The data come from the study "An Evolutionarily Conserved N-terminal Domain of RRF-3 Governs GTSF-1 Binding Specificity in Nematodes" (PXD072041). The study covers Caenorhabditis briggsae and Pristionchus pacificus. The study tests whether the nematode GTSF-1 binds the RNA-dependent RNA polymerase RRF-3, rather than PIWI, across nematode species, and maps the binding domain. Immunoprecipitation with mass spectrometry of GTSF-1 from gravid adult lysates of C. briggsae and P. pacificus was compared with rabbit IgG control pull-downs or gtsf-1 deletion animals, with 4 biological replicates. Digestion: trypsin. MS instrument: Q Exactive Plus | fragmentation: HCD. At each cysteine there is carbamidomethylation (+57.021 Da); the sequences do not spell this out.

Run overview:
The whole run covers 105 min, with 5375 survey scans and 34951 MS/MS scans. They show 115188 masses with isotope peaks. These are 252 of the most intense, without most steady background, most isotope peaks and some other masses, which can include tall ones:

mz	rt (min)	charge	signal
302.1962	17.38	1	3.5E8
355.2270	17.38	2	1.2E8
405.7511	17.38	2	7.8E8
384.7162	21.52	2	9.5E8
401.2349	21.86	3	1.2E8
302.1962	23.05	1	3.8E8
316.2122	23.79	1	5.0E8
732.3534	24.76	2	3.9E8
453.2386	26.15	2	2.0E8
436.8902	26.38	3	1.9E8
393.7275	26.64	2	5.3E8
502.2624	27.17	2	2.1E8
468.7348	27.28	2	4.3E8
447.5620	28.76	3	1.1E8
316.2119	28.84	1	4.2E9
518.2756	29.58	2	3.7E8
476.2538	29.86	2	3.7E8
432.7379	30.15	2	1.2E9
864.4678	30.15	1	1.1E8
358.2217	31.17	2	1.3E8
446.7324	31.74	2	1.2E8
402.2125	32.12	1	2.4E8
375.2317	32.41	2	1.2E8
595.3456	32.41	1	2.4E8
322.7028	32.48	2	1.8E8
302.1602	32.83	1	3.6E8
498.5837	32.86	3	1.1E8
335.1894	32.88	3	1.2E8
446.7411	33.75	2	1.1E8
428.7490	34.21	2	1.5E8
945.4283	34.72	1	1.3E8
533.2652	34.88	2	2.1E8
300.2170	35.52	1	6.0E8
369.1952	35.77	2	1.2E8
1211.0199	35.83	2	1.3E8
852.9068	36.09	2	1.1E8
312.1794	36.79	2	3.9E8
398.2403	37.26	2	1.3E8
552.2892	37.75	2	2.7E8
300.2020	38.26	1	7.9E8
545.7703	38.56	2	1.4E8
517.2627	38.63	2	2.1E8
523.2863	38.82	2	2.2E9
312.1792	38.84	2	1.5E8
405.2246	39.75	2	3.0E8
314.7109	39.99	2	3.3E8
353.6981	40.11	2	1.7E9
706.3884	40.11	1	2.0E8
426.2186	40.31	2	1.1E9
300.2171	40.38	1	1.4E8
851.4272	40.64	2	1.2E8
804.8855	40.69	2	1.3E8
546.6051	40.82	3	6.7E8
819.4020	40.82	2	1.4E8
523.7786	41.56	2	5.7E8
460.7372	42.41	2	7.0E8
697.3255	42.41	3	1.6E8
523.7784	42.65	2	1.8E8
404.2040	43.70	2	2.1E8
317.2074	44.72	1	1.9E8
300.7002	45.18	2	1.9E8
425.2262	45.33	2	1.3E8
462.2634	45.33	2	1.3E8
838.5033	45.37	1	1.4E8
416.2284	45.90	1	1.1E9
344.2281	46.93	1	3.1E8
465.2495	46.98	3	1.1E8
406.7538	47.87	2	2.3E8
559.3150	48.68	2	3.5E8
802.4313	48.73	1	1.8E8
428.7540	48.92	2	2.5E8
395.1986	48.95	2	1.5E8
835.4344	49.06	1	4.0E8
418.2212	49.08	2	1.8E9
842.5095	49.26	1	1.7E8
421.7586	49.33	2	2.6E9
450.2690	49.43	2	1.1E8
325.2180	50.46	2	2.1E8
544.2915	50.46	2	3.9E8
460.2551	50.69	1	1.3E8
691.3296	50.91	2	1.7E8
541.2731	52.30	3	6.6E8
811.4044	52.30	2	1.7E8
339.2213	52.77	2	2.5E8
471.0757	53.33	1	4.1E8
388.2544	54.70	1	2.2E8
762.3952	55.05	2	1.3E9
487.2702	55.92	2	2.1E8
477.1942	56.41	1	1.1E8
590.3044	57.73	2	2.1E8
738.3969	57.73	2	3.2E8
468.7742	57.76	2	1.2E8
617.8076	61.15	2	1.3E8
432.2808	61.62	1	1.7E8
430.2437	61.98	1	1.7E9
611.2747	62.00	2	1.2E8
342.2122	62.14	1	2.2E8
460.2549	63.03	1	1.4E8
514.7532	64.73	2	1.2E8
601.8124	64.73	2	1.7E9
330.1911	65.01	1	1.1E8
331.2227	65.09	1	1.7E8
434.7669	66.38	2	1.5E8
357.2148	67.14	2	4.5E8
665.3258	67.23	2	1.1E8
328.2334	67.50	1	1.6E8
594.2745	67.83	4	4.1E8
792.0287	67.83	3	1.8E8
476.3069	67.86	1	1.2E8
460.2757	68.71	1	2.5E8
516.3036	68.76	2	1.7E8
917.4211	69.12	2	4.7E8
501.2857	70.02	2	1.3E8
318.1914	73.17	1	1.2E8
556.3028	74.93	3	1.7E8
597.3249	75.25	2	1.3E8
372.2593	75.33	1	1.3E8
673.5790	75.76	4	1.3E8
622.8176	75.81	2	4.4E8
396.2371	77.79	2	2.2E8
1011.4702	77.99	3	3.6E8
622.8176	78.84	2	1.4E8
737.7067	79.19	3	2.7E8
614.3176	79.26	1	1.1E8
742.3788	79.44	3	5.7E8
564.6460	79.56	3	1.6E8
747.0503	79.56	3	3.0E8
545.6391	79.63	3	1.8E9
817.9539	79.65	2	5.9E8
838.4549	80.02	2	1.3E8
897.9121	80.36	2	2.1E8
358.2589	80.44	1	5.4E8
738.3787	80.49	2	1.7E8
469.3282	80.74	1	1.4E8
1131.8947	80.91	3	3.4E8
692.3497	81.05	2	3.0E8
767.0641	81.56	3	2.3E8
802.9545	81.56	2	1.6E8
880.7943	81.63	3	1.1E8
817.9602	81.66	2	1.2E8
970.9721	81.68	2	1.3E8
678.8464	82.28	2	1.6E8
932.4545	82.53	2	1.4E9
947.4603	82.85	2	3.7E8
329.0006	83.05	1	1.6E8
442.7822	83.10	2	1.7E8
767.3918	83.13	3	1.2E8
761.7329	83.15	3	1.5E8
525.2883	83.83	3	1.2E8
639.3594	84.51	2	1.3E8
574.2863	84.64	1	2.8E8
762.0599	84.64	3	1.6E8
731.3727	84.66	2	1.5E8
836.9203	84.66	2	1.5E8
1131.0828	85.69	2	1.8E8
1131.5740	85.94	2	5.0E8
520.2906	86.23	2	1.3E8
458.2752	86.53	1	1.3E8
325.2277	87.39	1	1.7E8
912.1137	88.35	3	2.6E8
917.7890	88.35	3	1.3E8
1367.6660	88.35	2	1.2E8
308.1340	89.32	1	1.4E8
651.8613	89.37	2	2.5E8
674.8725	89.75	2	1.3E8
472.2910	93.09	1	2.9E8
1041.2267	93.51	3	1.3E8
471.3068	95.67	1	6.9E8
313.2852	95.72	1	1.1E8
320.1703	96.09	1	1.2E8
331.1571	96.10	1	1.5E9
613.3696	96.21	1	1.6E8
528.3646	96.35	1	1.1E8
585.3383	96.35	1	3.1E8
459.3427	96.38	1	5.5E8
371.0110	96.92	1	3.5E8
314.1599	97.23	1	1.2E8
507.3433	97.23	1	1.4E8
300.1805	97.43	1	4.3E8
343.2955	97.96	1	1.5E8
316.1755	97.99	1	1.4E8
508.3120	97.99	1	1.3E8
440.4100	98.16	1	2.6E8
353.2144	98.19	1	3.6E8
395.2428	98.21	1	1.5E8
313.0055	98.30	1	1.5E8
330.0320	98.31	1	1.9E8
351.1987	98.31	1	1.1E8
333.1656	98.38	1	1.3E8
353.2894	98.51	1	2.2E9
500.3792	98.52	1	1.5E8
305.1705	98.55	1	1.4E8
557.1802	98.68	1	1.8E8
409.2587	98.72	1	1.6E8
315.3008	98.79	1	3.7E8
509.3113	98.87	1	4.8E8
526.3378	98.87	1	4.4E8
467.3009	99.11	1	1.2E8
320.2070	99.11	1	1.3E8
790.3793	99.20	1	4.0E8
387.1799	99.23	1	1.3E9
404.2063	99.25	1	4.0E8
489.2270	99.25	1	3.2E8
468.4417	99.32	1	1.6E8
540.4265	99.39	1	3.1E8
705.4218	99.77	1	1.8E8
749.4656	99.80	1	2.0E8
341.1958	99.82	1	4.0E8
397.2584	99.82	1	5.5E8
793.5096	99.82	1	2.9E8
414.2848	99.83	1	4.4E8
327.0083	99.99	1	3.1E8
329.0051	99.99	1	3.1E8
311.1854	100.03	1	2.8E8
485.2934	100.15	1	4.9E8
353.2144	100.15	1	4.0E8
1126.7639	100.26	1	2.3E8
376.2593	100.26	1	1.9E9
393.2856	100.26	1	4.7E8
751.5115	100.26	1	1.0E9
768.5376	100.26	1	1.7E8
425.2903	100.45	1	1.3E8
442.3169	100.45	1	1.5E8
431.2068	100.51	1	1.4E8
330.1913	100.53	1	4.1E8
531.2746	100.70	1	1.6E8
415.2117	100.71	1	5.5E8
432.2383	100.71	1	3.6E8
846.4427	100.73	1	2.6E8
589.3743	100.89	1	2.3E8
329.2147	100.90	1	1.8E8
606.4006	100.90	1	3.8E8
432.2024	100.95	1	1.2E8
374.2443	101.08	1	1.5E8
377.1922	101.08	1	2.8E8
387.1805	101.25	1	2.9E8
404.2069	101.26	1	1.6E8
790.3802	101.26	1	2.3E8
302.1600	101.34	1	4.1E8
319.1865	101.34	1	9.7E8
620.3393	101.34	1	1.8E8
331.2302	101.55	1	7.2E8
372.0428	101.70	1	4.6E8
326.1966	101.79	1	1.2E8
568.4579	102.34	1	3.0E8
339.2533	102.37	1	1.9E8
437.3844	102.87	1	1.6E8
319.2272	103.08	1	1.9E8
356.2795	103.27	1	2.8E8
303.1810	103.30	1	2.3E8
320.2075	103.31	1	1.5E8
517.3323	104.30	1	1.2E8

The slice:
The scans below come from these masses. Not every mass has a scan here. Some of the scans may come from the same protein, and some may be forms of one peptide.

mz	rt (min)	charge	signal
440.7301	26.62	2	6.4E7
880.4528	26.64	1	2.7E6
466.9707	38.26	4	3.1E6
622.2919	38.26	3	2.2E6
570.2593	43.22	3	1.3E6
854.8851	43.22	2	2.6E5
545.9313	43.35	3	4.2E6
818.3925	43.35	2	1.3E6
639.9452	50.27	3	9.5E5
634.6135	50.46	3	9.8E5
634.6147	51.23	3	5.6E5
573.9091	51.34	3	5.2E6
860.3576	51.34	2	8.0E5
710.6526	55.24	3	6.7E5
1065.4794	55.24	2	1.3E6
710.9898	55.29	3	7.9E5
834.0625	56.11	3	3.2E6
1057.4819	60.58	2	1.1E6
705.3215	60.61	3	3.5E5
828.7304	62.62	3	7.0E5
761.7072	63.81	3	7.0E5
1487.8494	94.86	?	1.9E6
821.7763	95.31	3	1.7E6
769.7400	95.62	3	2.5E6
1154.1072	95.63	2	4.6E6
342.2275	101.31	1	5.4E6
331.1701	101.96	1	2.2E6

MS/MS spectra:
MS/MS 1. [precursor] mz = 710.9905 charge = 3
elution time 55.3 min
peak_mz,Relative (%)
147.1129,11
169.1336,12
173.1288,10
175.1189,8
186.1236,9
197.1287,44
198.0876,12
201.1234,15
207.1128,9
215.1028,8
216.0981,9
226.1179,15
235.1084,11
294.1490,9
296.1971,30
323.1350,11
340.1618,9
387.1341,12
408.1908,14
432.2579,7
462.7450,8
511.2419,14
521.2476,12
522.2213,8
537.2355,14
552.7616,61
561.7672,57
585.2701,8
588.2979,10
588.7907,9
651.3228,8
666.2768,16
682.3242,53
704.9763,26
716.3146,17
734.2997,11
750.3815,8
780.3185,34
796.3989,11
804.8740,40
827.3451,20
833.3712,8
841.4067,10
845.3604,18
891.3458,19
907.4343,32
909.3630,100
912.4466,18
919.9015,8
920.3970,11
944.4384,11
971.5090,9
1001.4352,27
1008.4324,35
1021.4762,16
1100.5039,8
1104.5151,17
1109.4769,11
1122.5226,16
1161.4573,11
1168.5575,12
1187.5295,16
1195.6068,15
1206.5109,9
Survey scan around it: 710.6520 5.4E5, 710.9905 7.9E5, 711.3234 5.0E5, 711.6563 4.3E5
Potential peptides:
- VPVPECPQNTVENEENM(+15.99)K picked at isotope +1: very high
Ions assigned:
909.3630 y7+
682.3242 b6+
197.1287 b2+
1008.4324 y8+
780.3185 y6+
907.4343 b8+
296.1971 b3+
704.9763 parent-NH3+++
891.3458 y7-H2O+
845.3604 y7-CH4SO+
716.3146 y12-NH3++
1104.5151 b10-H2O+
1021.4762 b9+
666.2768 y5+
1122.5226 b10+
226.1179 internal PQ
201.1234 internal TV
537.2355 y4+
408.1908 y3+
169.1336 a2+
387.1341 internal PEC
198.0876 internal NT-H2O
1109.4769 y9+
147.1129 y1+
944.4384 y8-CH4SO+
173.1288 internal TV-CO
216.0981 internal NT
294.1490 y2+
340.1618 internal PQN

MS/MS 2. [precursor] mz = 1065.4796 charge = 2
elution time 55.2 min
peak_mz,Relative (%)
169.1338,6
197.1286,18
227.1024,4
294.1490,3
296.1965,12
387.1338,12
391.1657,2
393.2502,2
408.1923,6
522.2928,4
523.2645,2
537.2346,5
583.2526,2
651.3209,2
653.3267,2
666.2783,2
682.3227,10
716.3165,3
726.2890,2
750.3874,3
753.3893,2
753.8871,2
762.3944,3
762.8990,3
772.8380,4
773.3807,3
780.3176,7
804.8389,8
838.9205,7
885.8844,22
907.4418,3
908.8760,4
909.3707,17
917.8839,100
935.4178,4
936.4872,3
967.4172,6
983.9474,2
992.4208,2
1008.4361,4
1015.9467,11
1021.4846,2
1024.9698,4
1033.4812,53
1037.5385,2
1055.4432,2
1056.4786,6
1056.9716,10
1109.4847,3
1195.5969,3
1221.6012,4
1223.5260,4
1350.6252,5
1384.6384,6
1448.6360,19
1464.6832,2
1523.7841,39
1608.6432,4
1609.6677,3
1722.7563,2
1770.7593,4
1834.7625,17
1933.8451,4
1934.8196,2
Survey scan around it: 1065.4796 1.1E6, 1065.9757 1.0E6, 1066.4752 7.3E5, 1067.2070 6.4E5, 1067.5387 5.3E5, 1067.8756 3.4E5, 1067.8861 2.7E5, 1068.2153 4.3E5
Potential peptides:
- VPVPECPQNTVENEENM(+15.99)K: very high
Ions assigned:
917.8839 y15++
1033.4812 parent-CH4SO++
885.8844 y15-CH4SO++
1448.6360 y12+
197.1286 b2+
909.3707 y7+
1834.7625 y15+
296.1965 b3+
387.1338 internal PEC
1015.9467 y17++
1056.9716 parent-NH3++
682.3227 b6+
804.8389 y13++
780.3176 y6+
967.4172 y16++
1056.4786 parent-H2O++
169.1338 a2+
1384.6384 y12-CH4SO+
408.1923 y3+
537.2346 y4+
1350.6252 b12+
1221.6012 b11+
1770.7593 y15-CH4SO+
908.8760 y15-H2O++
1933.8451 y16+
1223.5260 y10+
227.1024 internal PE
935.4178 y16-CH4SO++
1008.4361 y8+
772.8380 y13-CH4SO++
522.2928 b5+
294.1490 y2+
907.4418 b8+
1109.4847 y9+
716.3165 y12-NH3++
983.9474 y17-CH4SO++
1021.4846 b9+
1722.7563 b15+
391.1657 y3-NH3+
1464.6832 b13+
726.2890 internal PECPQN
393.2502 b4+
583.2526 internal PVPEC
666.2783 y5+

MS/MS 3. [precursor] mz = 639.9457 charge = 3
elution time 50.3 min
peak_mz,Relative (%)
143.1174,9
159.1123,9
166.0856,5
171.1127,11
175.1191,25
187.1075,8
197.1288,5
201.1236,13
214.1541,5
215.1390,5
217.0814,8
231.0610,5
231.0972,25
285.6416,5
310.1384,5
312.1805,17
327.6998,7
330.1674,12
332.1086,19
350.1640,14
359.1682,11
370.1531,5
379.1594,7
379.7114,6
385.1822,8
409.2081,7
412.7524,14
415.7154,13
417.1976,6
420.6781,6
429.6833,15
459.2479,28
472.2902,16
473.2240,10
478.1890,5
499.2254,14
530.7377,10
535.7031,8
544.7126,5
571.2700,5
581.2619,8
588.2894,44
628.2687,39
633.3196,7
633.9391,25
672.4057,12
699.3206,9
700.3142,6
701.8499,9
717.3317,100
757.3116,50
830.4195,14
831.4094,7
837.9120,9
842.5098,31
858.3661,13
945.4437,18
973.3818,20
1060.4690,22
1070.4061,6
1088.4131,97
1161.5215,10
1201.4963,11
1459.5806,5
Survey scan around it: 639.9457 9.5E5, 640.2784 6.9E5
Potential peptides:
- (+42.01)-RADNEETDDIEEFHR: moderate
Ions assigned:
717.3317 y5+
1088.4131 b9+
757.3116 b6+
588.2894 y4+
628.2687 b5+
459.2479 y3+
633.9391 parent-H2O+++
175.1191 y1+
231.0972 internal ET
1060.4690 y8+
973.3818 b8+
332.1086 internal TDD
945.4437 y7+
312.1805 y2+
429.6833 b7++
499.2254 b4+
830.4195 y6+
350.1640 y5-H2O++
415.7154 y6++
858.3661 b7+
359.1682 y5++
1201.4963 b10+
1161.5215 y9+
530.7377 y8++
473.2240 y7++
699.3206 y5-H2O+
535.7031 b9-H2O++
217.0814 internal TD
581.2619 y9++
385.1822 b3+
379.1594 b6++
420.6781 b7-H2O++
1070.4061 b9-H2O+
1459.5806 b12+
478.1890 b8-H2O++
285.6416 y4-H2O++
231.0610 internal DD
370.1531 b6-H2O++
544.7126 b9++

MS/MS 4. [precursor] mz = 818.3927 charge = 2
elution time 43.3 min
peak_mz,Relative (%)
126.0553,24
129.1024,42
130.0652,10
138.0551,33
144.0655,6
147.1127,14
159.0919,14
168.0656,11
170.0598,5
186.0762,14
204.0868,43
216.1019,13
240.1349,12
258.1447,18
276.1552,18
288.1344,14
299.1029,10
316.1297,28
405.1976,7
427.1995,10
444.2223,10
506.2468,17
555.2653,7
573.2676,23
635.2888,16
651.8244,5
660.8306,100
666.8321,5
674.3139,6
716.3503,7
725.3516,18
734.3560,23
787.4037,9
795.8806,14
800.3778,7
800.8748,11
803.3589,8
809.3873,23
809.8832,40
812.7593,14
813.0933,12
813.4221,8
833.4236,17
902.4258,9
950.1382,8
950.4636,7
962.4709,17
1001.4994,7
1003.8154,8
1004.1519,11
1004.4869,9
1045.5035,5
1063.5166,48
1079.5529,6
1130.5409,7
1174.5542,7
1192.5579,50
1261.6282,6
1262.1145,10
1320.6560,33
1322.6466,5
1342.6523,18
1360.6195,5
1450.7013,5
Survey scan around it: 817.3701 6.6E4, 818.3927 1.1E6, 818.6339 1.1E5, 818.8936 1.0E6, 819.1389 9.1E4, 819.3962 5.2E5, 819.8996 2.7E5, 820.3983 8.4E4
Potential peptides:
- WEKETEVVETEEK: very high
Ions assigned:
660.8306 y11++
1192.5579 y10+
1063.5166 y9+
129.1024 y1-H2O+
809.8832 parent-NH3++
1320.6560 y11+
316.1297 b2+
573.2676 b4+
734.3560 y6+
809.3873 parent-H2O++
276.1552 y2+
725.3516 y12++
258.1447 y2-H2O+
506.2468 y4+
833.4236 y7+
962.4709 y8+
635.2888 y5+
159.0919 Imm-W
288.1344 a2+
147.1127 y1+
444.2223 b3+
427.1995 b3-NH3+
902.4258 b7+
803.3589 b6+
1001.4994 b8+
716.3503 y6-H2O+
405.1976 y3+
1130.5409 b9+
1174.5542 y10-H2O+
674.3139 b5+
651.8244 y11-H2O++
1360.6195 b11+
1045.5035 y9-H2O+

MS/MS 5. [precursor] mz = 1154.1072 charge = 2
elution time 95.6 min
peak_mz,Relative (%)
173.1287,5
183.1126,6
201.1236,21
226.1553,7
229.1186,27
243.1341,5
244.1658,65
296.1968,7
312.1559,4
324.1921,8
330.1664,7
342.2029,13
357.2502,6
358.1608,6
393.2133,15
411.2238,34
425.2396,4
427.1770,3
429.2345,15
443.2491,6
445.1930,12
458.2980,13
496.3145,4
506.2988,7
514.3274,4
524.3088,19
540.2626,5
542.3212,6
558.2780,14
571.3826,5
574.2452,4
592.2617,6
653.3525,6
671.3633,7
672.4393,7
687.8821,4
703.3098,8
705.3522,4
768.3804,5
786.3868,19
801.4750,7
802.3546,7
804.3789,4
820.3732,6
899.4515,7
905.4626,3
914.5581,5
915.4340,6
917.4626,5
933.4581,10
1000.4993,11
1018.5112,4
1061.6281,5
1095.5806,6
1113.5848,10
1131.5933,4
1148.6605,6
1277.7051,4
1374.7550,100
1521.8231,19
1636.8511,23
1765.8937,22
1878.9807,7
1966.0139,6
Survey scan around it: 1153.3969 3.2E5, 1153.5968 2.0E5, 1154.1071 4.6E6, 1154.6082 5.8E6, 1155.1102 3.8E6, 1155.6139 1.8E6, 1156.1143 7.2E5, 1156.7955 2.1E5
Potential peptides:
- EVLSLEDFPESFIETITIPK: very high
Ions assigned:
1374.7550 y12+
244.1658 y2+
411.2238 b4-H2O+
229.1186 b2+
1636.8511 y14+
1765.8937 y15+
201.1236 a2+
786.3868 b7+
1521.8231 y13+
524.3088 b5-H2O+
429.2345 b4+
458.2980 y4+
342.2029 b3+
445.1930 internal SLED
933.4581 b8+
324.1921 b3-H2O+
801.4750 y7+
330.1664 internal SLE
1878.9807 y16+
226.1553 y2-H2O+
671.3633 b6+
357.2502 y3+
653.3525 b6-H2O+
1966.0139 y17+
1148.6605 y10+
443.2491 internal LSLE
358.1608 internal LED
542.3212 b5+
768.3804 b7-H2O+
914.5581 y8+
1061.6281 y9+
243.1341 internal LE
571.3826 y5+
1277.7051 y11+
312.1559 internal SLE-H2O
514.3274 a5+
687.8821 y12++
905.4626 a8+

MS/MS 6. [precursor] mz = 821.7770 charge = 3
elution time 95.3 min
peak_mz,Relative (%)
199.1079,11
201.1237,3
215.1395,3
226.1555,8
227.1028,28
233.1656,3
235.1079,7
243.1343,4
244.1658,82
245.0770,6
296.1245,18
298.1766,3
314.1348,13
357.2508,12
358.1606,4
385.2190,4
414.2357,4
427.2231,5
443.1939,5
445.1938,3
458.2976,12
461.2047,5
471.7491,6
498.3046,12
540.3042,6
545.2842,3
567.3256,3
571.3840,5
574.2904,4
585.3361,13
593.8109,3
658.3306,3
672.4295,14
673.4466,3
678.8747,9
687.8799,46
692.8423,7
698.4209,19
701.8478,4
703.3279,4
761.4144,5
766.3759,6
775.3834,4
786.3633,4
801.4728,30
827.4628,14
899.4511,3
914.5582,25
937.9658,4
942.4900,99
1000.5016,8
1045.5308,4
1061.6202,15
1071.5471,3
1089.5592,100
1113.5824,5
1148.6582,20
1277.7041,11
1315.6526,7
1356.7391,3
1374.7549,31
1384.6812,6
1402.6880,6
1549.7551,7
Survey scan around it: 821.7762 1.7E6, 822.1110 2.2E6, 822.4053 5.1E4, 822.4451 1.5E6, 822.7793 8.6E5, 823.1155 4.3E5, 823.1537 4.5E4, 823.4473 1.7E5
Against scan 5, the neutral mass is about 156.11 Da heavier. The peaks in common include scan 5's y5+, y7+, y8+, y9+, y10+, y11+, y12+ and y12++. Moved by the same mass: that scan's b2+ to 385.2190 (b3+ here), b3+ to 498.3046 (b4+ here), b4+ to 585.3361 (b5+ here), b5+ to 698.4209 (b6+ here), b6+ to 827.4628 (b7+ here).
Potential peptides:
- REVLSLEDFPESFIETITIPK: very high
Ions assigned:
1089.5592 b9+
942.4900 b8+
244.1658 y2+
687.8799 y12++
1374.7549 y12+
801.4728 y7+
227.1028 internal PE
914.5582 y8+
1148.6582 y10+
698.4209 b6+
296.1245 internal PES-H2O
1061.6202 y9+
827.4628 b7+
672.4295 y6+
314.1348 internal PES
585.3361 b5+
498.3046 b4+
357.2508 y3+
458.2976 y4+
1277.7041 y11+
199.1079 internal PE-CO
678.8747 y12-H2O++
226.1555 y2-H2O+
692.8423 b12-H2O++
1549.7551 b13+
235.1079 internal SF
1315.6526 b11+
1384.6812 b12-H2O+
245.0770 internal ED
766.3759 b13-H2O++
1402.6880 b12+
471.7491 b8++
571.3840 y5+
761.4144 y13++
461.2047 internal FPES
703.3279 internal PESFIE
385.2190 b3+
358.1606 internal LED
574.2904 internal PESFI
243.1343 internal LE
701.8478 b12++
1045.5308 b18-NH3++
414.2357 b7++
937.9658 b16-H2O++
775.3834 b13++
1071.5471 b9-H2O+
593.8109 b10++
658.3306 b11++
545.2842 b9++
567.3256 b5-H2O+
445.1938 internal SLED
201.1237 internal LS
215.1395 internal TI
1356.7391 y12-H2O+

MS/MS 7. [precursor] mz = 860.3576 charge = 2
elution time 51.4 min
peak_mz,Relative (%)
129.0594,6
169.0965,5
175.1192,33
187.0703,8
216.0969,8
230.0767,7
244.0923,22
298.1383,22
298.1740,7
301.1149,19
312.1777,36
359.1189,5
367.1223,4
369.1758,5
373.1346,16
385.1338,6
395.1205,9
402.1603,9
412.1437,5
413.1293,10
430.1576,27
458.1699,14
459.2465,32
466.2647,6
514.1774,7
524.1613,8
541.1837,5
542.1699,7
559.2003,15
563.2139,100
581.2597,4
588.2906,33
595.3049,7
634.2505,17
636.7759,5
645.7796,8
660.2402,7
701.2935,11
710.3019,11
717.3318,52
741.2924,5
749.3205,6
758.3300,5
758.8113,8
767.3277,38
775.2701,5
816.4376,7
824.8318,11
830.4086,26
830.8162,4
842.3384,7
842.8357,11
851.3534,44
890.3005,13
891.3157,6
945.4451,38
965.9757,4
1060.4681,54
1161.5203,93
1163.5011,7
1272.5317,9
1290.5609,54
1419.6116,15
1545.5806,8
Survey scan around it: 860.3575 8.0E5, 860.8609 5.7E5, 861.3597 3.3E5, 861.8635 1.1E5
Potential peptides:
- ADNEETDDIEEFHR: very high
Ions assigned:
1161.5203 y9+
1060.4681 y8+
1290.5609 y10+
717.3318 y5+
851.3534 parent-H2O++
767.3277 y12++
945.4451 y7+
312.1777 y2+
175.1192 y1+
588.2906 y4+
459.2465 y3+
430.1576 b4+
830.4086 y6+
244.0923 internal NE
301.1149 b3+
373.1346 internal NEE
1419.6116 y11+
559.2003 b5+
890.3005 b8+
824.8318 y13++
701.2935 y11-H2O++
710.3019 y11++
413.1293 b4-NH3+
1272.5317 y10-H2O+
402.1603 a4+
758.8113 y12-NH3++
187.0703 b2+
1545.5806 b13+
216.0969 internal NE-CO
645.7796 y10++
542.1699 b5-NH3+
660.2402 b6+
230.0767 internal DN
412.1437 b4-H2O+
359.1189 internal DNE
758.3300 y12-H2O++
541.1837 b5-H2O+
775.2701 b7+
636.7759 y10-H2O++
581.2597 y9++

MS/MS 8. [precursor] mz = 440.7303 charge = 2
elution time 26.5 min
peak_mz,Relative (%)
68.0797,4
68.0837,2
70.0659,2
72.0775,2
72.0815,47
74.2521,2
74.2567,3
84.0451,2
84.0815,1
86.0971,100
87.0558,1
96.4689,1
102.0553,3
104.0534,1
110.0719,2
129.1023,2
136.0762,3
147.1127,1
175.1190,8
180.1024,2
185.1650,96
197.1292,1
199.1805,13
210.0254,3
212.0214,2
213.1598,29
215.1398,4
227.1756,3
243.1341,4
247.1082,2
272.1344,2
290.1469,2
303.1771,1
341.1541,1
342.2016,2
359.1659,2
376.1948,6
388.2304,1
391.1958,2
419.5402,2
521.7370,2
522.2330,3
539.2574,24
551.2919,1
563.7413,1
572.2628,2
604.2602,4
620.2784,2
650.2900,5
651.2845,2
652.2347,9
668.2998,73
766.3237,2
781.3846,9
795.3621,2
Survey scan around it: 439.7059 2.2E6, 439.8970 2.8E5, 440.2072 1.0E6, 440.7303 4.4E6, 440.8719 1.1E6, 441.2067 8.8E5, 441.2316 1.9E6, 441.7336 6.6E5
Potential peptides:
- VIEYSNR: very high
Ions assigned:
86.0971 Imm-L/I
185.1650 a2+
668.2998 y5+
72.0815 Imm-V
213.1598 b2+
539.2574 y4+
781.3846 y6+
175.1190 y1+
376.1948 y3+
650.2900 y5-H2O+
243.1341 internal IE
215.1398 internal IE-CO
136.0762 Imm-Y
102.0553 Imm-E
522.2330 y4-NH3+
391.1958 y6++
342.2016 b3+
84.0451 Imm-E-H2O
359.1659 y3-NH3+
272.1344 y2-NH3+
87.0558 Imm-N

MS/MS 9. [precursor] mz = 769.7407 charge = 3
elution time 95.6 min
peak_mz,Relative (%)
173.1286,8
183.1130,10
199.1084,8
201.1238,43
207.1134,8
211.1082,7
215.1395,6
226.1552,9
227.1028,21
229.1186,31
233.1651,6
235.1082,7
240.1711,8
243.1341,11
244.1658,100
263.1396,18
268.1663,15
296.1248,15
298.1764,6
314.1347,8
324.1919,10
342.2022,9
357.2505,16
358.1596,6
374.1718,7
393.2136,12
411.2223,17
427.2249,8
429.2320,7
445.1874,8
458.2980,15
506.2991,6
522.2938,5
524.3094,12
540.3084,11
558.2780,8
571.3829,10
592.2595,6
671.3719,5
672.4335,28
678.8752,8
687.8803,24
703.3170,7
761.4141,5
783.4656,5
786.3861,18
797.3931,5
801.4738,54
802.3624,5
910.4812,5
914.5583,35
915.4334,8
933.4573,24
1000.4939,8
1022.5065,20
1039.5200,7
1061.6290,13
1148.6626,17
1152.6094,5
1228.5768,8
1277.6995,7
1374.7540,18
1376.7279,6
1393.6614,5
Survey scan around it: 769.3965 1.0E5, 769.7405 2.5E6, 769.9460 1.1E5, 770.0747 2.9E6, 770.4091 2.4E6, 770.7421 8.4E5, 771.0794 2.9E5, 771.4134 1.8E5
The same neutral mass as scan 5, at another charge and at about the same time. Shared peaks include scan 5's y5+, y7+, y8+, y9+, y10+, y11+, y12+ and y12++.
Potential peptides:
- EVLSLEDFPESFIETITIPK: very high
Ions assigned:
244.1658 y2+
801.4738 y7+
201.1238 a2+
914.5583 y8+
229.1186 b2+
672.4335 y6+
687.8803 y12++
933.4573 b8+
227.1028 internal PE
786.3861 b7+
1374.7540 y12+
411.2223 b4-H2O+
1148.6626 y10+
357.2505 y3+
296.1248 internal PES-H2O
458.2980 y4+
1061.6290 y9+
524.3094 b5-H2O+
243.1341 internal LE
324.1919 b3-H2O+
571.3829 y5+
226.1552 y2-H2O+
342.2022 b3+
314.1347 internal PES
199.1084 internal PE-CO
1228.5768 b11-H2O+
678.8752 y12-H2O++
207.1134 internal SF-CO
429.2320 b4+
235.1082 internal SF
374.1718 internal FPE
211.1082 b2-H2O+
1277.6995 y11+
215.1395 internal TI
358.1596 internal LED
1393.6614 b12+
761.4141 y13++
783.4656 y7-H2O+

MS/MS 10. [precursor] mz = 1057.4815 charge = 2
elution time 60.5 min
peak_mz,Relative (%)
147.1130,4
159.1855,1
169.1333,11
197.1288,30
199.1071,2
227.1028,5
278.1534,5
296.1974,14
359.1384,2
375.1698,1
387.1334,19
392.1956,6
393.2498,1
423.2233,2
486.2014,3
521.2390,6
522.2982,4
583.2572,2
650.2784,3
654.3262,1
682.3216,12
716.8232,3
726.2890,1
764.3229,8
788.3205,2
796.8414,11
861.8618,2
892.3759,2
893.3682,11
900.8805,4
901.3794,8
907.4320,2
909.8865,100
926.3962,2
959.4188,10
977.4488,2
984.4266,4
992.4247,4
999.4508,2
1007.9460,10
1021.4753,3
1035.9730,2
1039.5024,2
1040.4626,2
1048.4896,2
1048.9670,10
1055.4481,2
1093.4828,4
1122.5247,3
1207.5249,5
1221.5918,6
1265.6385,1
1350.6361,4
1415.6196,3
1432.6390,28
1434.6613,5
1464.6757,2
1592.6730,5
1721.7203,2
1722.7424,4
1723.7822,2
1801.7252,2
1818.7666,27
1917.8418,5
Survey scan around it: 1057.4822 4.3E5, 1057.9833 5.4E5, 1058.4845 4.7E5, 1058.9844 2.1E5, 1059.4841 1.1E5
Relative to scan 2, this peptide measures about 16.00 Da lighter. Recurring here: scan 2's b4+, b5+, b6+, b8+, b9+, b11+, b12+ and b13+. Moved by the same mass: scan 2's y2+ to 278.1534, y3+ to 392.1956, y4+ to 521.2390, y5+ to 650.2784, y6+ to 764.3229.
Potential peptides:
- VPVPECPQNTVENEENMK: very high
Ions assigned:
909.8865 y15++
197.1288 b2+
1432.6390 y12+
1818.7666 y15+
387.1334 internal PEC
296.1974 b3+
682.3216 b6+
796.8414 y13++
893.3682 y7+
169.1333 a2+
1007.9460 y17++
959.4188 y16++
1048.9670 parent-NH3++
901.3794 y15-NH3++
764.3229 y6+
1221.5918 b11+
392.1956 y3+
521.2390 y4+
1592.6730 y13+
278.1534 y2+
227.1028 internal PE
1207.5249 y10+
1917.8418 y16+
522.2982 b5+
147.1130 y1+
900.8805 y15-H2O++
1350.6361 b12+
1093.4828 y9+
716.8232 y12++
650.2784 y5+
1021.4753 b9+
1415.6196 y12-NH3+
486.2014 internal VPEC
1122.5247 b10+
1721.7203 y14+
788.3205 y13-NH3++
583.2572 internal PVPEC
1801.7252 y15-NH3+
199.1071 internal PE-CO
907.4320 b8+
423.2233 internal PVPE
1464.6757 b13+
375.1698 y3-NH3+
654.3262 a6+
726.2890 internal PECPQN
393.2498 b4+

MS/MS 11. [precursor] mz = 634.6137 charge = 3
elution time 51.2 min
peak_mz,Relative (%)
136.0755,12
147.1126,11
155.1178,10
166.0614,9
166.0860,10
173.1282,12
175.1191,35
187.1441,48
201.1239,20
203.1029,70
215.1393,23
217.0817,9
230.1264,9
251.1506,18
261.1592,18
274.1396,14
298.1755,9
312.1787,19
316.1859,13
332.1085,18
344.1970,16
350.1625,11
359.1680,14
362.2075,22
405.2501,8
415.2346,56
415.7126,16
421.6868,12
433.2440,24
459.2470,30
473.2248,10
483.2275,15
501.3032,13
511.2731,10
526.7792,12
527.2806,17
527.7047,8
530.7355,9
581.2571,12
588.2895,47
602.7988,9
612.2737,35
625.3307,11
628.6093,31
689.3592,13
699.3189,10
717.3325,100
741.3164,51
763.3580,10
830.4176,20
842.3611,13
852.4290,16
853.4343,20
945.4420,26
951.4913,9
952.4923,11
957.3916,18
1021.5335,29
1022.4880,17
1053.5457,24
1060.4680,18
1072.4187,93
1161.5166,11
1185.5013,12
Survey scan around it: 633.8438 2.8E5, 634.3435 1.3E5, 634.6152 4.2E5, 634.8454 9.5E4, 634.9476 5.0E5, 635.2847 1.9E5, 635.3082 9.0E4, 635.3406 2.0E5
Compared with scan 7, the neutral mass is about 182.12 Da heavier. Shared peaks include that scan's y3+, y4+, y5+, y6+, y7+, y8+, y9+ and y9++. Moved by the same mass: scan 7's b3+ to 483.2275 (b4+ here), b4+ to 612.2737 (b5+ here), b5+ to 741.3164 (b6+ here), b6+ to 842.3611 (b7+ here), b7+ to 957.3916 (b8+ here).
Potential peptides:
- (+26.02)-RADNEETDDIEEFHR: moderate
Ions assigned:
717.3325 y5+
1072.4187 b9+
741.3164 b6+
588.2895 y4+
612.2737 b5+
175.1191 y1+
628.6093 parent-H2O+++
459.2470 y3+
945.4420 y7+
830.4176 y6+
312.1787 y2+
332.1085 internal TDD
1060.4680 y8+
957.3916 b8+
415.7126 y6++
483.2275 b4+
359.1680 y5++
842.3611 b7+
421.6868 b7++
1185.5013 b10+
581.2571 y9++
350.1625 y5-H2O++
1161.5166 y9+
699.3189 y5-H2O+
473.2248 y7++
217.0817 internal TD
230.1264 y3++
530.7355 y8++
527.7047 b9-H2O++

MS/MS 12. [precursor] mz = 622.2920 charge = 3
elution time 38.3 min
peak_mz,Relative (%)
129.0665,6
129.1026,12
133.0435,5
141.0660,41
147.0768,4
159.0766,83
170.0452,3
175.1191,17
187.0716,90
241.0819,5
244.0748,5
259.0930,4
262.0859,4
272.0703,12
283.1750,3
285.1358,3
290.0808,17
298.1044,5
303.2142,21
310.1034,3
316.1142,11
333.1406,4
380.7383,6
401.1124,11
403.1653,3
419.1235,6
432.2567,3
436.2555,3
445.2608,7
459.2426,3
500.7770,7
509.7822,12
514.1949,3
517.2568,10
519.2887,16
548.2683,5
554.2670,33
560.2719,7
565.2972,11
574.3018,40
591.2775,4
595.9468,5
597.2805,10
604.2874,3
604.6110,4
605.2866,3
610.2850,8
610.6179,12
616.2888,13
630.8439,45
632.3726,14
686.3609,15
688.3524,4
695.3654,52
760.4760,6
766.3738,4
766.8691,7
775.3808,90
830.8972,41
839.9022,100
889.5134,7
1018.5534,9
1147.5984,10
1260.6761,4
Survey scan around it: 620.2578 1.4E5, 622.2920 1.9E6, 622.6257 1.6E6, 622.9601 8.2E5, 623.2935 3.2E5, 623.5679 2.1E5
Potential peptides:
- GEECEIEEEKLSEKR: very high
Ions assigned:
839.9022 y13++
775.3808 y12++
187.0716 b2+
159.0766 a2+
695.3654 y11++
630.8439 y10++
830.8972 y13-H2O++
574.3018 y9++
303.2142 y2+
175.1191 y1+
290.0808 internal EC
519.2887 y4+
686.3609 y11-H2O++
632.3726 y5+
616.2888 parent-H2O+++
509.7822 y8++
272.0703 internal EC-H2O
316.1142 b3+
401.1124 internal EEC-H2O
565.2972 y9-H2O++
1147.5984 y9+
517.2568 y12+++
1018.5534 y8+
766.8691 y12-NH3++
560.2719 y13+++
445.2608 y7++
500.7770 y8-H2O++
889.5134 y7+
380.7383 y6++
419.1235 internal EEC
133.0435 Imm-C(cam)
241.0819 internal EE-H2O
298.1044 b3-H2O+
259.0930 internal EE
766.3738 y12-H2O++
1260.6761 y10+
262.0859 internal EC-CO
432.2567 y3+
436.2555 y7-H2O++
403.1653 internal CEI

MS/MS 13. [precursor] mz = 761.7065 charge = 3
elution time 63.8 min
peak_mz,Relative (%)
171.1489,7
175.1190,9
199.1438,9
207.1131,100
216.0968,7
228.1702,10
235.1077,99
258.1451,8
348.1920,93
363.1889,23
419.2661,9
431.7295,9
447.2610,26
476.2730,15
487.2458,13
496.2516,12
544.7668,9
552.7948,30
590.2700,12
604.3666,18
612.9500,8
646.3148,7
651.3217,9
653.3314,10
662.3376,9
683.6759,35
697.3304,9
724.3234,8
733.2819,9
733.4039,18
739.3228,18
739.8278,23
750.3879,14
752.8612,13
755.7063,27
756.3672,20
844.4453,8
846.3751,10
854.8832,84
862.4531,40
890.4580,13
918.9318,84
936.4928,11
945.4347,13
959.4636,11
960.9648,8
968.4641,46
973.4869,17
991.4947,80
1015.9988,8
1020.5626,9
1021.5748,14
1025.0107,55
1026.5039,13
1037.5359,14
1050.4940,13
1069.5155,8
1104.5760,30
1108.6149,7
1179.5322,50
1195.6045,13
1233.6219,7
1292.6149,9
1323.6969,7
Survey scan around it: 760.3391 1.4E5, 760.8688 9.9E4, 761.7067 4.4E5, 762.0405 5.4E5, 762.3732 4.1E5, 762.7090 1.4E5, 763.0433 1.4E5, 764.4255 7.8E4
Potential peptides:
- SFLVKGEECEIEEEKLSEK: very high
Ions assigned:
207.1131 a2+
235.1077 b2+
348.1920 b3+
918.9318 y15++
854.8832 y14++
991.4947 y8+
1025.0107 y17++
1179.5322 b10+
968.4641 y16++
862.4531 y7+
683.6759 y17+++
1104.5760 y9+
552.7948 y9++
755.7063 parent-H2O+++
447.2610 b4+
363.1889 y3+
733.4039 y6+
604.3666 y5+
973.4869 y8-H2O+
476.2730 y4+
890.4580 b8+
487.2458 y8-H2O++
1050.4940 b9+
496.2516 y8++
590.2700 b10++
959.4636 y16-H2O++
228.1702 internal VK
846.3751 y14-NH3++
431.7295 y7++
697.3304 y11++
1292.6149 b11+
419.2661 a4+
1015.9988 y17-H2O++
844.4453 y7-H2O+
960.9648 b16++
258.1451 y2-H2O+
1233.6219 y10+

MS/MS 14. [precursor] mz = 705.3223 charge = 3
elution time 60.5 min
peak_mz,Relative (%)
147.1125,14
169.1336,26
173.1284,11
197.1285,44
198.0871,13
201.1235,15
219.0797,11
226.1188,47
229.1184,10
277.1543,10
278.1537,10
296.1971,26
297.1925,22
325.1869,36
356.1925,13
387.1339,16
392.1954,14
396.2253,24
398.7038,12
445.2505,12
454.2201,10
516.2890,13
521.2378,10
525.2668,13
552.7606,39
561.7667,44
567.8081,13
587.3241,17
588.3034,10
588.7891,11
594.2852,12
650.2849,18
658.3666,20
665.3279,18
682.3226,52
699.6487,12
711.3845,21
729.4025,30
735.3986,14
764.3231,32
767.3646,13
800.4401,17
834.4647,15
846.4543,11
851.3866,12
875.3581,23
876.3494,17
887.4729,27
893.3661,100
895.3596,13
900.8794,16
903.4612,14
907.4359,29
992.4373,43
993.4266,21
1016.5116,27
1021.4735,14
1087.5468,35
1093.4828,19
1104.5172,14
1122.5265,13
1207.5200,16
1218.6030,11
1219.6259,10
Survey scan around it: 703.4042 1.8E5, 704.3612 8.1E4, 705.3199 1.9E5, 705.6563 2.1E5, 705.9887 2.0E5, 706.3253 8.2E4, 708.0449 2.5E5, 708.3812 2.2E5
Same neutral mass as scan 10, in a different charge state and at about the same time. Recurring here: that scan's y2+, y3+, y4+, y5+, y6+, y7+, y9+ and y10+.
Potential peptides:
- VPVPECPQNTVENEENMK: very high
Ions assigned:
893.3661 y7+
682.3226 b6+
226.1188 internal PQ
197.1285 b2+
992.4373 y8+
764.3231 y6+
907.4359 b8+
296.1971 b3+
169.1336 a2+
875.3581 y7-H2O+
1093.4828 y9+
650.2849 y5+
876.3494 y7-NH3+
1207.5200 y10+
387.1339 internal PEC
900.8794 y15-H2O++
201.1235 internal TV
1021.4735 b9+
392.1954 y3+
1104.5172 b10-H2O+
147.1125 y1+
1122.5265 b10+
699.6487 parent-NH3+++
173.1284 internal TV-CO
521.2378 y4+
229.1184 internal VE
278.1537 y2+

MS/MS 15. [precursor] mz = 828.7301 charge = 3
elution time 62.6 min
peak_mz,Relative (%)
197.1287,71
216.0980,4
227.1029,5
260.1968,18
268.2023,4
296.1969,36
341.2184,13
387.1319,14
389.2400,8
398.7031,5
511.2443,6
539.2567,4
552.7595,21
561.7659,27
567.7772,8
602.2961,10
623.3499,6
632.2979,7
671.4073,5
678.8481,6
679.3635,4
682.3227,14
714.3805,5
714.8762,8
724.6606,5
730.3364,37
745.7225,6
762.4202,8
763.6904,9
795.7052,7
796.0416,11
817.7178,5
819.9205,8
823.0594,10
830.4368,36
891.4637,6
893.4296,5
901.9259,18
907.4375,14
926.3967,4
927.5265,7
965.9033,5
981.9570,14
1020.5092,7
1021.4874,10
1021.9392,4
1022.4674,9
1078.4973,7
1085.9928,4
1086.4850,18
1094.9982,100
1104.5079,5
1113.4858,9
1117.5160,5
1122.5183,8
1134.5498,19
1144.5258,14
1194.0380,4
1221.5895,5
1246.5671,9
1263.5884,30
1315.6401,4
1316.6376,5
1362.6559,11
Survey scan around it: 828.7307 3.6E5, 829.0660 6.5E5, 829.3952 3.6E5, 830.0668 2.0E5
Against scan 10, the neutral mass is about 370.22 Da heavier. The peaks in common include that scan's b2+, b3+, b6+, b8+, b9+, b10+ and b11+. Moved by the same mass: that scan's y3+ to 762.4202 (y6+ here), y4+ to 891.4637 (y7+ here), y5+ to 1020.5092 (y8+ here), y6+ to 1134.5498 (y9+ here), y7+ to 1263.5884 (y10+ here).
Potential peptides:
- VPVPECPQNTVENEENMKEIK: high
Ions assigned:
1094.9982 y18++
197.1287 b2+
730.3364 y18+++
296.1969 b3+
1263.5884 y10+
1134.5498 y9+
901.9259 y15++
1086.4850 y18-NH3++
260.1968 y2+
1144.5258 y19++
981.9570 y16++
682.3227 b6+
907.4375 b8+
387.1319 internal PEC
1362.6559 y11+
796.0416 y20+++ M+1
1021.4874 b9+
823.0594 parent-NH3+++
1246.5671 y10-NH3+
567.7772 y9++
389.2400 y3+
1122.5183 b10+
762.4202 y6+
1020.5092 y8+
632.2979 y10++
795.7052 y20+++
891.4637 y7+
1104.5079 b10-H2O+
1117.5160 y9-NH3+
227.1029 internal PE
893.4296 y15-NH3++
1221.5895 b11+
216.0980 internal NT
268.2023 a3+
1085.9928 y18-H2O++

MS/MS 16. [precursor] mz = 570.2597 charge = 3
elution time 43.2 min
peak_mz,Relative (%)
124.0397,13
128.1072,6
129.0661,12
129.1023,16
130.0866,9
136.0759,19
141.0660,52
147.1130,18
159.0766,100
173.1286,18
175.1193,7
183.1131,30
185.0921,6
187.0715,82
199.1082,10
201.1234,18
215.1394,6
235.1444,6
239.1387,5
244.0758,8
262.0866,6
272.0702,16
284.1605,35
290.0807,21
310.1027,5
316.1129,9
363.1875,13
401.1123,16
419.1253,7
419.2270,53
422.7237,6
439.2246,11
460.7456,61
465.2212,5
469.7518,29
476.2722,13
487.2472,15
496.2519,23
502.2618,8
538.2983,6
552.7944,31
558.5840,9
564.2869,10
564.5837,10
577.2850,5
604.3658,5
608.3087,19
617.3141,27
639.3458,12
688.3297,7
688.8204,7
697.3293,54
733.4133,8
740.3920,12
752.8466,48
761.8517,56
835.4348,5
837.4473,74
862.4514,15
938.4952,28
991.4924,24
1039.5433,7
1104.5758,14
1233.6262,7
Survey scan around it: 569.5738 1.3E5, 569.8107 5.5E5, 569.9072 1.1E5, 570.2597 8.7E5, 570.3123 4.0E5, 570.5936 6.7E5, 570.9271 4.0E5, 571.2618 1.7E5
Compared with scan 12, this peptide measures about 156.10 Da lighter. Recurring here: scan 12's b2+ and b3+. Moved by the same mass: that scan's y2+ to 147.1130 (y1+ here), y4+ to 363.1875 (y3+ here), y5+ to 476.2722 (y4+ here), y7+ to 733.4133 (y6+ here), y8+ to 862.4514 (y7+ here).
Potential peptides:
- GEECEIEEEKLSEK: very high
Ions assigned:
159.0766 a2+
187.0715 b2+
761.8517 y12++
697.3293 y11++
752.8466 y12-H2O++
552.7944 y9++
183.1131 internal LS-H2O
617.3141 y10++
991.4924 y8+
496.2519 y8++
290.0807 internal EC
608.3087 y10-H2O++
173.1286 internal LS-CO
147.1130 y1+
201.1234 internal LS
129.1023 y1-H2O+
401.1123 internal EEC-H2O
272.0702 internal EC-H2O
862.4514 y7+
487.2472 y8-H2O++
1104.5758 y9+
363.1875 y3+
476.2722 y4+
564.5837 parent-NH3+++
130.0866 y1-NH3+
316.1129 b3+
733.4133 y6+
1233.6262 y10+
419.1253 internal EEC
688.3297 y11-H2O++
688.8204 y11-NH3++
262.0866 internal EC-CO
422.7237 y7-H2O++
465.2212 y11+++
604.3658 y5+

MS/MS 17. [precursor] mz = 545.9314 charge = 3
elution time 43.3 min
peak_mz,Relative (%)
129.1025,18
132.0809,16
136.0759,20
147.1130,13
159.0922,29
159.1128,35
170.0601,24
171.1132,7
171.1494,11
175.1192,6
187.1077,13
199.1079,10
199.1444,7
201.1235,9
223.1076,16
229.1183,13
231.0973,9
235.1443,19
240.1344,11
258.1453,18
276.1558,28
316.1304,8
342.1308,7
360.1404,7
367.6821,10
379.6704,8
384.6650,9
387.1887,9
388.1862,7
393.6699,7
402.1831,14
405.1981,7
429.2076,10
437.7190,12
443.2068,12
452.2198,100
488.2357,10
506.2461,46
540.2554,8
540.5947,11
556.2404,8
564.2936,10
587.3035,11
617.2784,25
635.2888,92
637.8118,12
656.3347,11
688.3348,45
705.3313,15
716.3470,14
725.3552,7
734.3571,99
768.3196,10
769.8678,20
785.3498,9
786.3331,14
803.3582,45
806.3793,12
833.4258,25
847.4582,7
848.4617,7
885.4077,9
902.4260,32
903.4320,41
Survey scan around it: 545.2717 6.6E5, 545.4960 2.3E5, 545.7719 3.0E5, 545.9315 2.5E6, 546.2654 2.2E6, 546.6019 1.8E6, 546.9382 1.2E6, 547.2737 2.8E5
Same neutral mass as scan 4, in a different charge state and at about the same time. The peaks in common include that scan's y1+, y2+, y3+, y4+, y5+, y6+, y7+ and y12++.
Potential peptides:
- WEKETEVVETEEK: very high
Ions assigned:
734.3571 y6+
635.2888 y5+
506.2461 y4+
803.3582 b6+
902.4260 b7+
159.0922 Imm-W
276.1558 y2+
617.2784 y5-H2O+
833.4258 y7+
129.1025 y1-H2O+
258.1453 y2-H2O+
786.3331 b6-NH3+
716.3470 y6-H2O+
402.1831 b6++
229.1183 internal EV
147.1130 y1+
443.2068 b7-NH3++
171.1494 internal VV-CO
540.5947 parent-NH3+++ M+1
488.2357 y4-H2O+
367.6821 y6++
387.1887 y3-H2O+
201.1235 internal EV-CO
785.3498 b6-H2O+
885.4077 b7-NH3+
231.0973 internal ET
316.1304 b2+
540.2554 parent-NH3+++
556.2404 b4-NH3+
393.6699 b6-NH3++
405.1981 y3+
342.1308 internal ETE-H2O
199.1444 internal VV
725.3552 y12++
360.1404 internal ETE

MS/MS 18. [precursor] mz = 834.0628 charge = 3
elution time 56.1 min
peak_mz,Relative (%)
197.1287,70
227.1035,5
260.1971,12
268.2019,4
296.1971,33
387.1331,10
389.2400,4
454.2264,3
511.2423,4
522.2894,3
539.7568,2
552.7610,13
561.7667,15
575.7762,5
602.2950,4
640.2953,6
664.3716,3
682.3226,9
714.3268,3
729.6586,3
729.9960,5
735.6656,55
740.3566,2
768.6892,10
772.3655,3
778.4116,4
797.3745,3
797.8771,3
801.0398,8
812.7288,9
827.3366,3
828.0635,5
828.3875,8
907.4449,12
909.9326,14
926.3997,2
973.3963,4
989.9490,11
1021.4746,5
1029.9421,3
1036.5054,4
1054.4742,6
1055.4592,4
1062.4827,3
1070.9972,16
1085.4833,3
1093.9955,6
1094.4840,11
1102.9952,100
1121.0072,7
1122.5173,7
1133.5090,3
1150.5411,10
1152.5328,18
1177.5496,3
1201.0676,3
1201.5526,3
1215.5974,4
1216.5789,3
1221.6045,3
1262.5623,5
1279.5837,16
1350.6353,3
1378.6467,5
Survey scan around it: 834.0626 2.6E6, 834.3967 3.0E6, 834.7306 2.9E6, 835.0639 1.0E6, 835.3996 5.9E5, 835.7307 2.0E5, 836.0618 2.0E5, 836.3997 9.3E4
Compared with scan 15, this peptide measures about 16.00 Da heavier. Shared peaks include that scan's b3+, b6+, b8+, b9+, b10+, b11+, y2+ and y3+. Shifted by that mass, divided by the ion's charge: that scan's y6+ to 778.4116, y8+ to 1036.5054, y9+ to 1150.5411, y9++ to 575.7762, y10+ to 1279.5837.
Potential peptides:
- VPVPECPQNTVENEENM(+15.99)KEIK: very high
Ions assigned:
1102.9952 y18++
197.1287 b2+
735.6656 y18+++
296.1971 b3+
1152.5328 y19++
1279.5837 y10+
1070.9972 y18-CH4SO++
909.9326 y15++
907.4449 b8+
260.1971 y2+
1094.4840 y18-NH3++
989.9490 y16++
768.6892 y19+++
387.1331 internal PEC
1150.5411 y9+
682.3226 b6+
812.7288 parent-CH4SO+++
801.0398 y20+++
828.3875 parent-NH3+++
1122.5173 b10+
1121.0072 b19++
640.2953 y10++
1054.4742 y17++
1093.9955 y18-H2O++
828.0635 parent-H2O+++
1378.6467 y11+
575.7762 y9++
1262.5623 y10-NH3+
1021.4746 b9+
227.1035 internal PE
778.4116 y6+
268.2019 a3+
1036.5054 y8+
389.2400 y3+
1133.5090 y9-NH3+
1221.6045 b11+
454.2264 y7++
1350.6353 b12+
797.8771 y13++ M+1
522.2894 b5+
1177.5496 b20++
664.3716 y5+
797.3745 y13++
1201.0676 y20++
740.3566 y12++

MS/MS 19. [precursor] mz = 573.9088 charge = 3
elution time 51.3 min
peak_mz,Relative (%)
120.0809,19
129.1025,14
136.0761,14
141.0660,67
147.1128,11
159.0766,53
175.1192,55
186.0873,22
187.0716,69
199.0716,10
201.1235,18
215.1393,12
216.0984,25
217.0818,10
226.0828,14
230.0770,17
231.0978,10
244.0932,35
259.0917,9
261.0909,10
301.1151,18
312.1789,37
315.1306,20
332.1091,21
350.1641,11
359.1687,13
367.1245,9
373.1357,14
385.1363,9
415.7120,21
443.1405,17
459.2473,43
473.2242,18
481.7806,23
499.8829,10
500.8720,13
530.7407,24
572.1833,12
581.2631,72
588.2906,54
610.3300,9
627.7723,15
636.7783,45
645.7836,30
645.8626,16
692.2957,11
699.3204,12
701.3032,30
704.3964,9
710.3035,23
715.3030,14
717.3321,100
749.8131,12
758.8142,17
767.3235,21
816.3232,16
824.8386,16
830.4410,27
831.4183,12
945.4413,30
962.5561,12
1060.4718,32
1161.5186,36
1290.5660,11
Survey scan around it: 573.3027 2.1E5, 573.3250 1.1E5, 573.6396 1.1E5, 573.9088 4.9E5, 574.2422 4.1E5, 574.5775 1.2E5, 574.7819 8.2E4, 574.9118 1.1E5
The same neutral mass as scan 7, at another charge and at about the same time. The peaks in common include that scan's y8+, y9+, y9++, y10+, y10++, y11++, y12++ and y13++.
Potential peptides:
- ADNEETDDIEEFHR: very high
Ions assigned:
717.3321 y5+
581.2631 y9++
187.0716 b2+
175.1192 y1+
588.2906 y4+
159.0766 a2+
636.7783 y10-H2O++
459.2473 y3+
312.1789 y2+
1161.5186 y9+
244.0932 internal NE
1060.4718 y8+
945.4413 y7+
645.7836 y10++
701.3032 y11-H2O++
216.0984 internal NE-CO
530.7407 y8++
710.3035 y11++
767.3235 y12++
332.1091 internal TDD
415.7120 y6++
120.0809 Imm-F
473.2242 y7++
301.1151 b3+
758.8142 y12-NH3++
230.0770 internal DN
816.3232 y13-NH3++
824.8386 y13++
373.1357 internal NEE
226.0828 internal NE-H2O
359.1687 y5++
699.3204 y5-H2O+
1290.5660 y10+
350.1641 y5-H2O++
199.0716 internal TD-H2O
231.0978 internal ET
217.0818 internal TD
259.0917 internal EE

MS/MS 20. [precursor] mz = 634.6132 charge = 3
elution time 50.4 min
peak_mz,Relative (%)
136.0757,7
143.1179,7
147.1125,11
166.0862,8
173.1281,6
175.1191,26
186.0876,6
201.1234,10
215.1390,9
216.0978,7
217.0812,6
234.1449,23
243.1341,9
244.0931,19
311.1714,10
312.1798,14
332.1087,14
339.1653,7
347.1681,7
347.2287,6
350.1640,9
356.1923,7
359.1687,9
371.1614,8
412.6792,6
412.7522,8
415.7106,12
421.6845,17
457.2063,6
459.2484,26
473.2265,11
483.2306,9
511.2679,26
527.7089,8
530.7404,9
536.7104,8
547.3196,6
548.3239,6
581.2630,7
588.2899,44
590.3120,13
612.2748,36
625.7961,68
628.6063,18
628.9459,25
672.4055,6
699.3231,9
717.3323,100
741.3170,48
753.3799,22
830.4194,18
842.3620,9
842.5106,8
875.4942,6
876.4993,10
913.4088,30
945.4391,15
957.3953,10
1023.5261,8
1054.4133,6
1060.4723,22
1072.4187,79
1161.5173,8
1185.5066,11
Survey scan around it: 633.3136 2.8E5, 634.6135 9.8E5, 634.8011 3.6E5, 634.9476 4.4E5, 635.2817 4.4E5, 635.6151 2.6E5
Against scan 19, this peptide measures about 182.11 Da heavier. Shared peaks include that scan's y5++, y6++, y7+, y7++, y8+, y8++, y9+ and y9++. Shifted by that mass: that scan's b3+ to 483.2306 (b4+ here).
Potential peptides:
- (+26.02)-RADNEETDDIEEFHR: low
Ions assigned:
717.3323 y5+
1072.4187 b9+
741.3170 b6+
588.2899 y4+
612.2748 b5+
175.1191 y1+
459.2484 y3+
628.9459 parent-NH3+++
1060.4723 y8+
244.0931 internal NE
628.6063 parent-H2O+++
830.4194 y6+
421.6845 b7++
945.4391 y7+
332.1087 internal TDD
312.1798 y2+
415.7106 y6++
1185.5066 b10+
473.2265 y7++
957.3953 b8+
699.3231 y5-H2O+
350.1640 y5-H2O++
359.1687 y5++
243.1341 internal IE
530.7404 y8++
483.2306 b4+
215.1390 internal IE-CO
842.3620 b7+
1161.5173 y9+
371.1614 b6++
527.7089 b9-H2O++
536.7104 b9++
581.2630 y9++
216.0978 internal NE-CO
217.0812 internal TD
412.6792 b7-H2O++
1054.4133 b9-H2O+

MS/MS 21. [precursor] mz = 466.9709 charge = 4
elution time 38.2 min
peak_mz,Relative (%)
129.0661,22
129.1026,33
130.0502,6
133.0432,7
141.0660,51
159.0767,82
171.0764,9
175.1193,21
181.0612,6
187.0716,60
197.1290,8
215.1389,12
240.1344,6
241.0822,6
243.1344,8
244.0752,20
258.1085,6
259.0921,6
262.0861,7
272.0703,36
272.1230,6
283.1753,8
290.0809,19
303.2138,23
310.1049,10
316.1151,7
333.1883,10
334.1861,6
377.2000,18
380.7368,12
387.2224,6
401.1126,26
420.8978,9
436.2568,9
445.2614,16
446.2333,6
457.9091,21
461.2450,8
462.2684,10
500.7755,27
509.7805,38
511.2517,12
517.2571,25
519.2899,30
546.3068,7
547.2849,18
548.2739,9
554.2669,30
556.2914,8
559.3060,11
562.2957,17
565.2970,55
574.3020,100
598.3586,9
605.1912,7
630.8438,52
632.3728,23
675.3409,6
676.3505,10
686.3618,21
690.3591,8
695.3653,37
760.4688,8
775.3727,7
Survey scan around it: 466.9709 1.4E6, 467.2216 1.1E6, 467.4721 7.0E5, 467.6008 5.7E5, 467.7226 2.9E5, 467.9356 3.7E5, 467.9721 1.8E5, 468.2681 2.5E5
Same neutral mass as scan 12, at another charge and at about the same time. Recurring here: that scan's y6++, y7++, y8++, y9++, y10++, y11++, y12++ and y12+++.
Potential peptides:
- GEECEIEEEKLSEKR: very high
Ions assigned:
574.3020 y9++
159.0767 a2+
187.0716 b2+
565.2970 y9-H2O++
630.8438 y10++
509.7805 y8++
695.3653 y11++
272.0703 internal EC-H2O
519.2899 y4+
500.7755 y8-H2O++
517.2571 y12+++
632.3728 y5+
303.2138 y2+
175.1193 y1+
686.3618 y11-H2O++
290.0809 internal EC
445.2614 y7++
215.1389 internal EI-CO
380.7368 y6++
436.2568 y7-H2O++
420.8978 y10+++
243.1344 internal EI
760.4688 y6+
316.1151 b3+
775.3727 y12++
605.1912 b5+
262.0861 internal EC-CO
133.0432 Imm-C(cam)
241.0822 internal EE-H2O
259.0921 internal EE

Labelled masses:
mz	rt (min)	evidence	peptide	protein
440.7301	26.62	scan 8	VIEYSNR	Uncharacterized protein (A0A454XUG5)
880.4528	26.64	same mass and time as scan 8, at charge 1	VIEYSNR	Uncharacterized protein (A0A454XUG5)
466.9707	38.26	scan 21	GEECEIEEEKLSEKR	Uncharacterized protein (A0A454XUG5)
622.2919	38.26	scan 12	GEECEIEEEKLSEKR	Uncharacterized protein (A0A454XUG5)
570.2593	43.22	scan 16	GEECEIEEEKLSEK	Uncharacterized protein (A0A454XUG5)
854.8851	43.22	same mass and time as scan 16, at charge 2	GEECEIEEEKLSEK	Uncharacterized protein (A0A454XUG5)
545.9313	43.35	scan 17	WEKETEVVETEEK	Uncharacterized protein (A0A454XUG5)
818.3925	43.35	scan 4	WEKETEVVETEEK	Uncharacterized protein (A0A454XUG5)
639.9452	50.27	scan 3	(+42.01)-RADNEETDDIEEFHR (uncertain)	Uncharacterized protein (A0A454XUG5), if the peptide is right
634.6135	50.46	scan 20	(+26.02)-RADNEETDDIEEFHR (uncertain)	Uncharacterized protein (A0A454XUG5), if the peptide is right
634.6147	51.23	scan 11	(+26.02)-RADNEETDDIEEFHR (uncertain)	Uncharacterized protein (A0A454XUG5), if the peptide is right
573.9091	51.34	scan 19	ADNEETDDIEEFHR	Uncharacterized protein (A0A454XUG5)
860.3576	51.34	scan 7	ADNEETDDIEEFHR	Uncharacterized protein (A0A454XUG5)
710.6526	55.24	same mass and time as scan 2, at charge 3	VPVPECPQNTVENEENM(+15.99)K	Uncharacterized protein (A0A454XUG5)
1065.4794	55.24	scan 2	VPVPECPQNTVENEENM(+15.99)K	Uncharacterized protein (A0A454XUG5)
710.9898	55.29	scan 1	VPVPECPQNTVENEENM(+15.99)K picked at isotope +1	Uncharacterized protein (A0A454XUG5)
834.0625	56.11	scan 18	VPVPECPQNTVENEENM(+15.99)KEIK	Uncharacterized protein (A0A454XUG5)
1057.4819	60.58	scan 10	VPVPECPQNTVENEENMK	Uncharacterized protein (A0A454XUG5)
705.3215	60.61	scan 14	VPVPECPQNTVENEENMK	Uncharacterized protein (A0A454XUG5)
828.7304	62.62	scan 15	VPVPECPQNTVENEENMKEIK	Uncharacterized protein (A0A454XUG5)
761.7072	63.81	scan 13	SFLVKGEECEIEEEKLSEK	Uncharacterized protein (A0A454XUG5)
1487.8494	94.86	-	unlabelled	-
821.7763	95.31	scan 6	REVLSLEDFPESFIETITIPK	Uncharacterized protein (A0A454XUG5)
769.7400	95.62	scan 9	EVLSLEDFPESFIETITIPK	Uncharacterized protein (A0A454XUG5)
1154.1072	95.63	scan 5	EVLSLEDFPESFIETITIPK	Uncharacterized protein (A0A454XUG5)
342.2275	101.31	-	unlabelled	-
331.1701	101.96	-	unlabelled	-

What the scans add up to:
- Scans 1, 2, 4, 5, 6, 7, 8, 9, 10, 12, 13, 14, 15, 16, 17, 18, 19 and 21: 10 peptides of Uncharacterized protein (WBGene00111438, A0A454XUG5, Pristionchus pacificus). These scans cover residues 1546-1579, 1615-1627, 1630-1636, 1642-1662 and 1684-1704 of its 1709 residues. Scans 3, 11 and 20 may belong here too.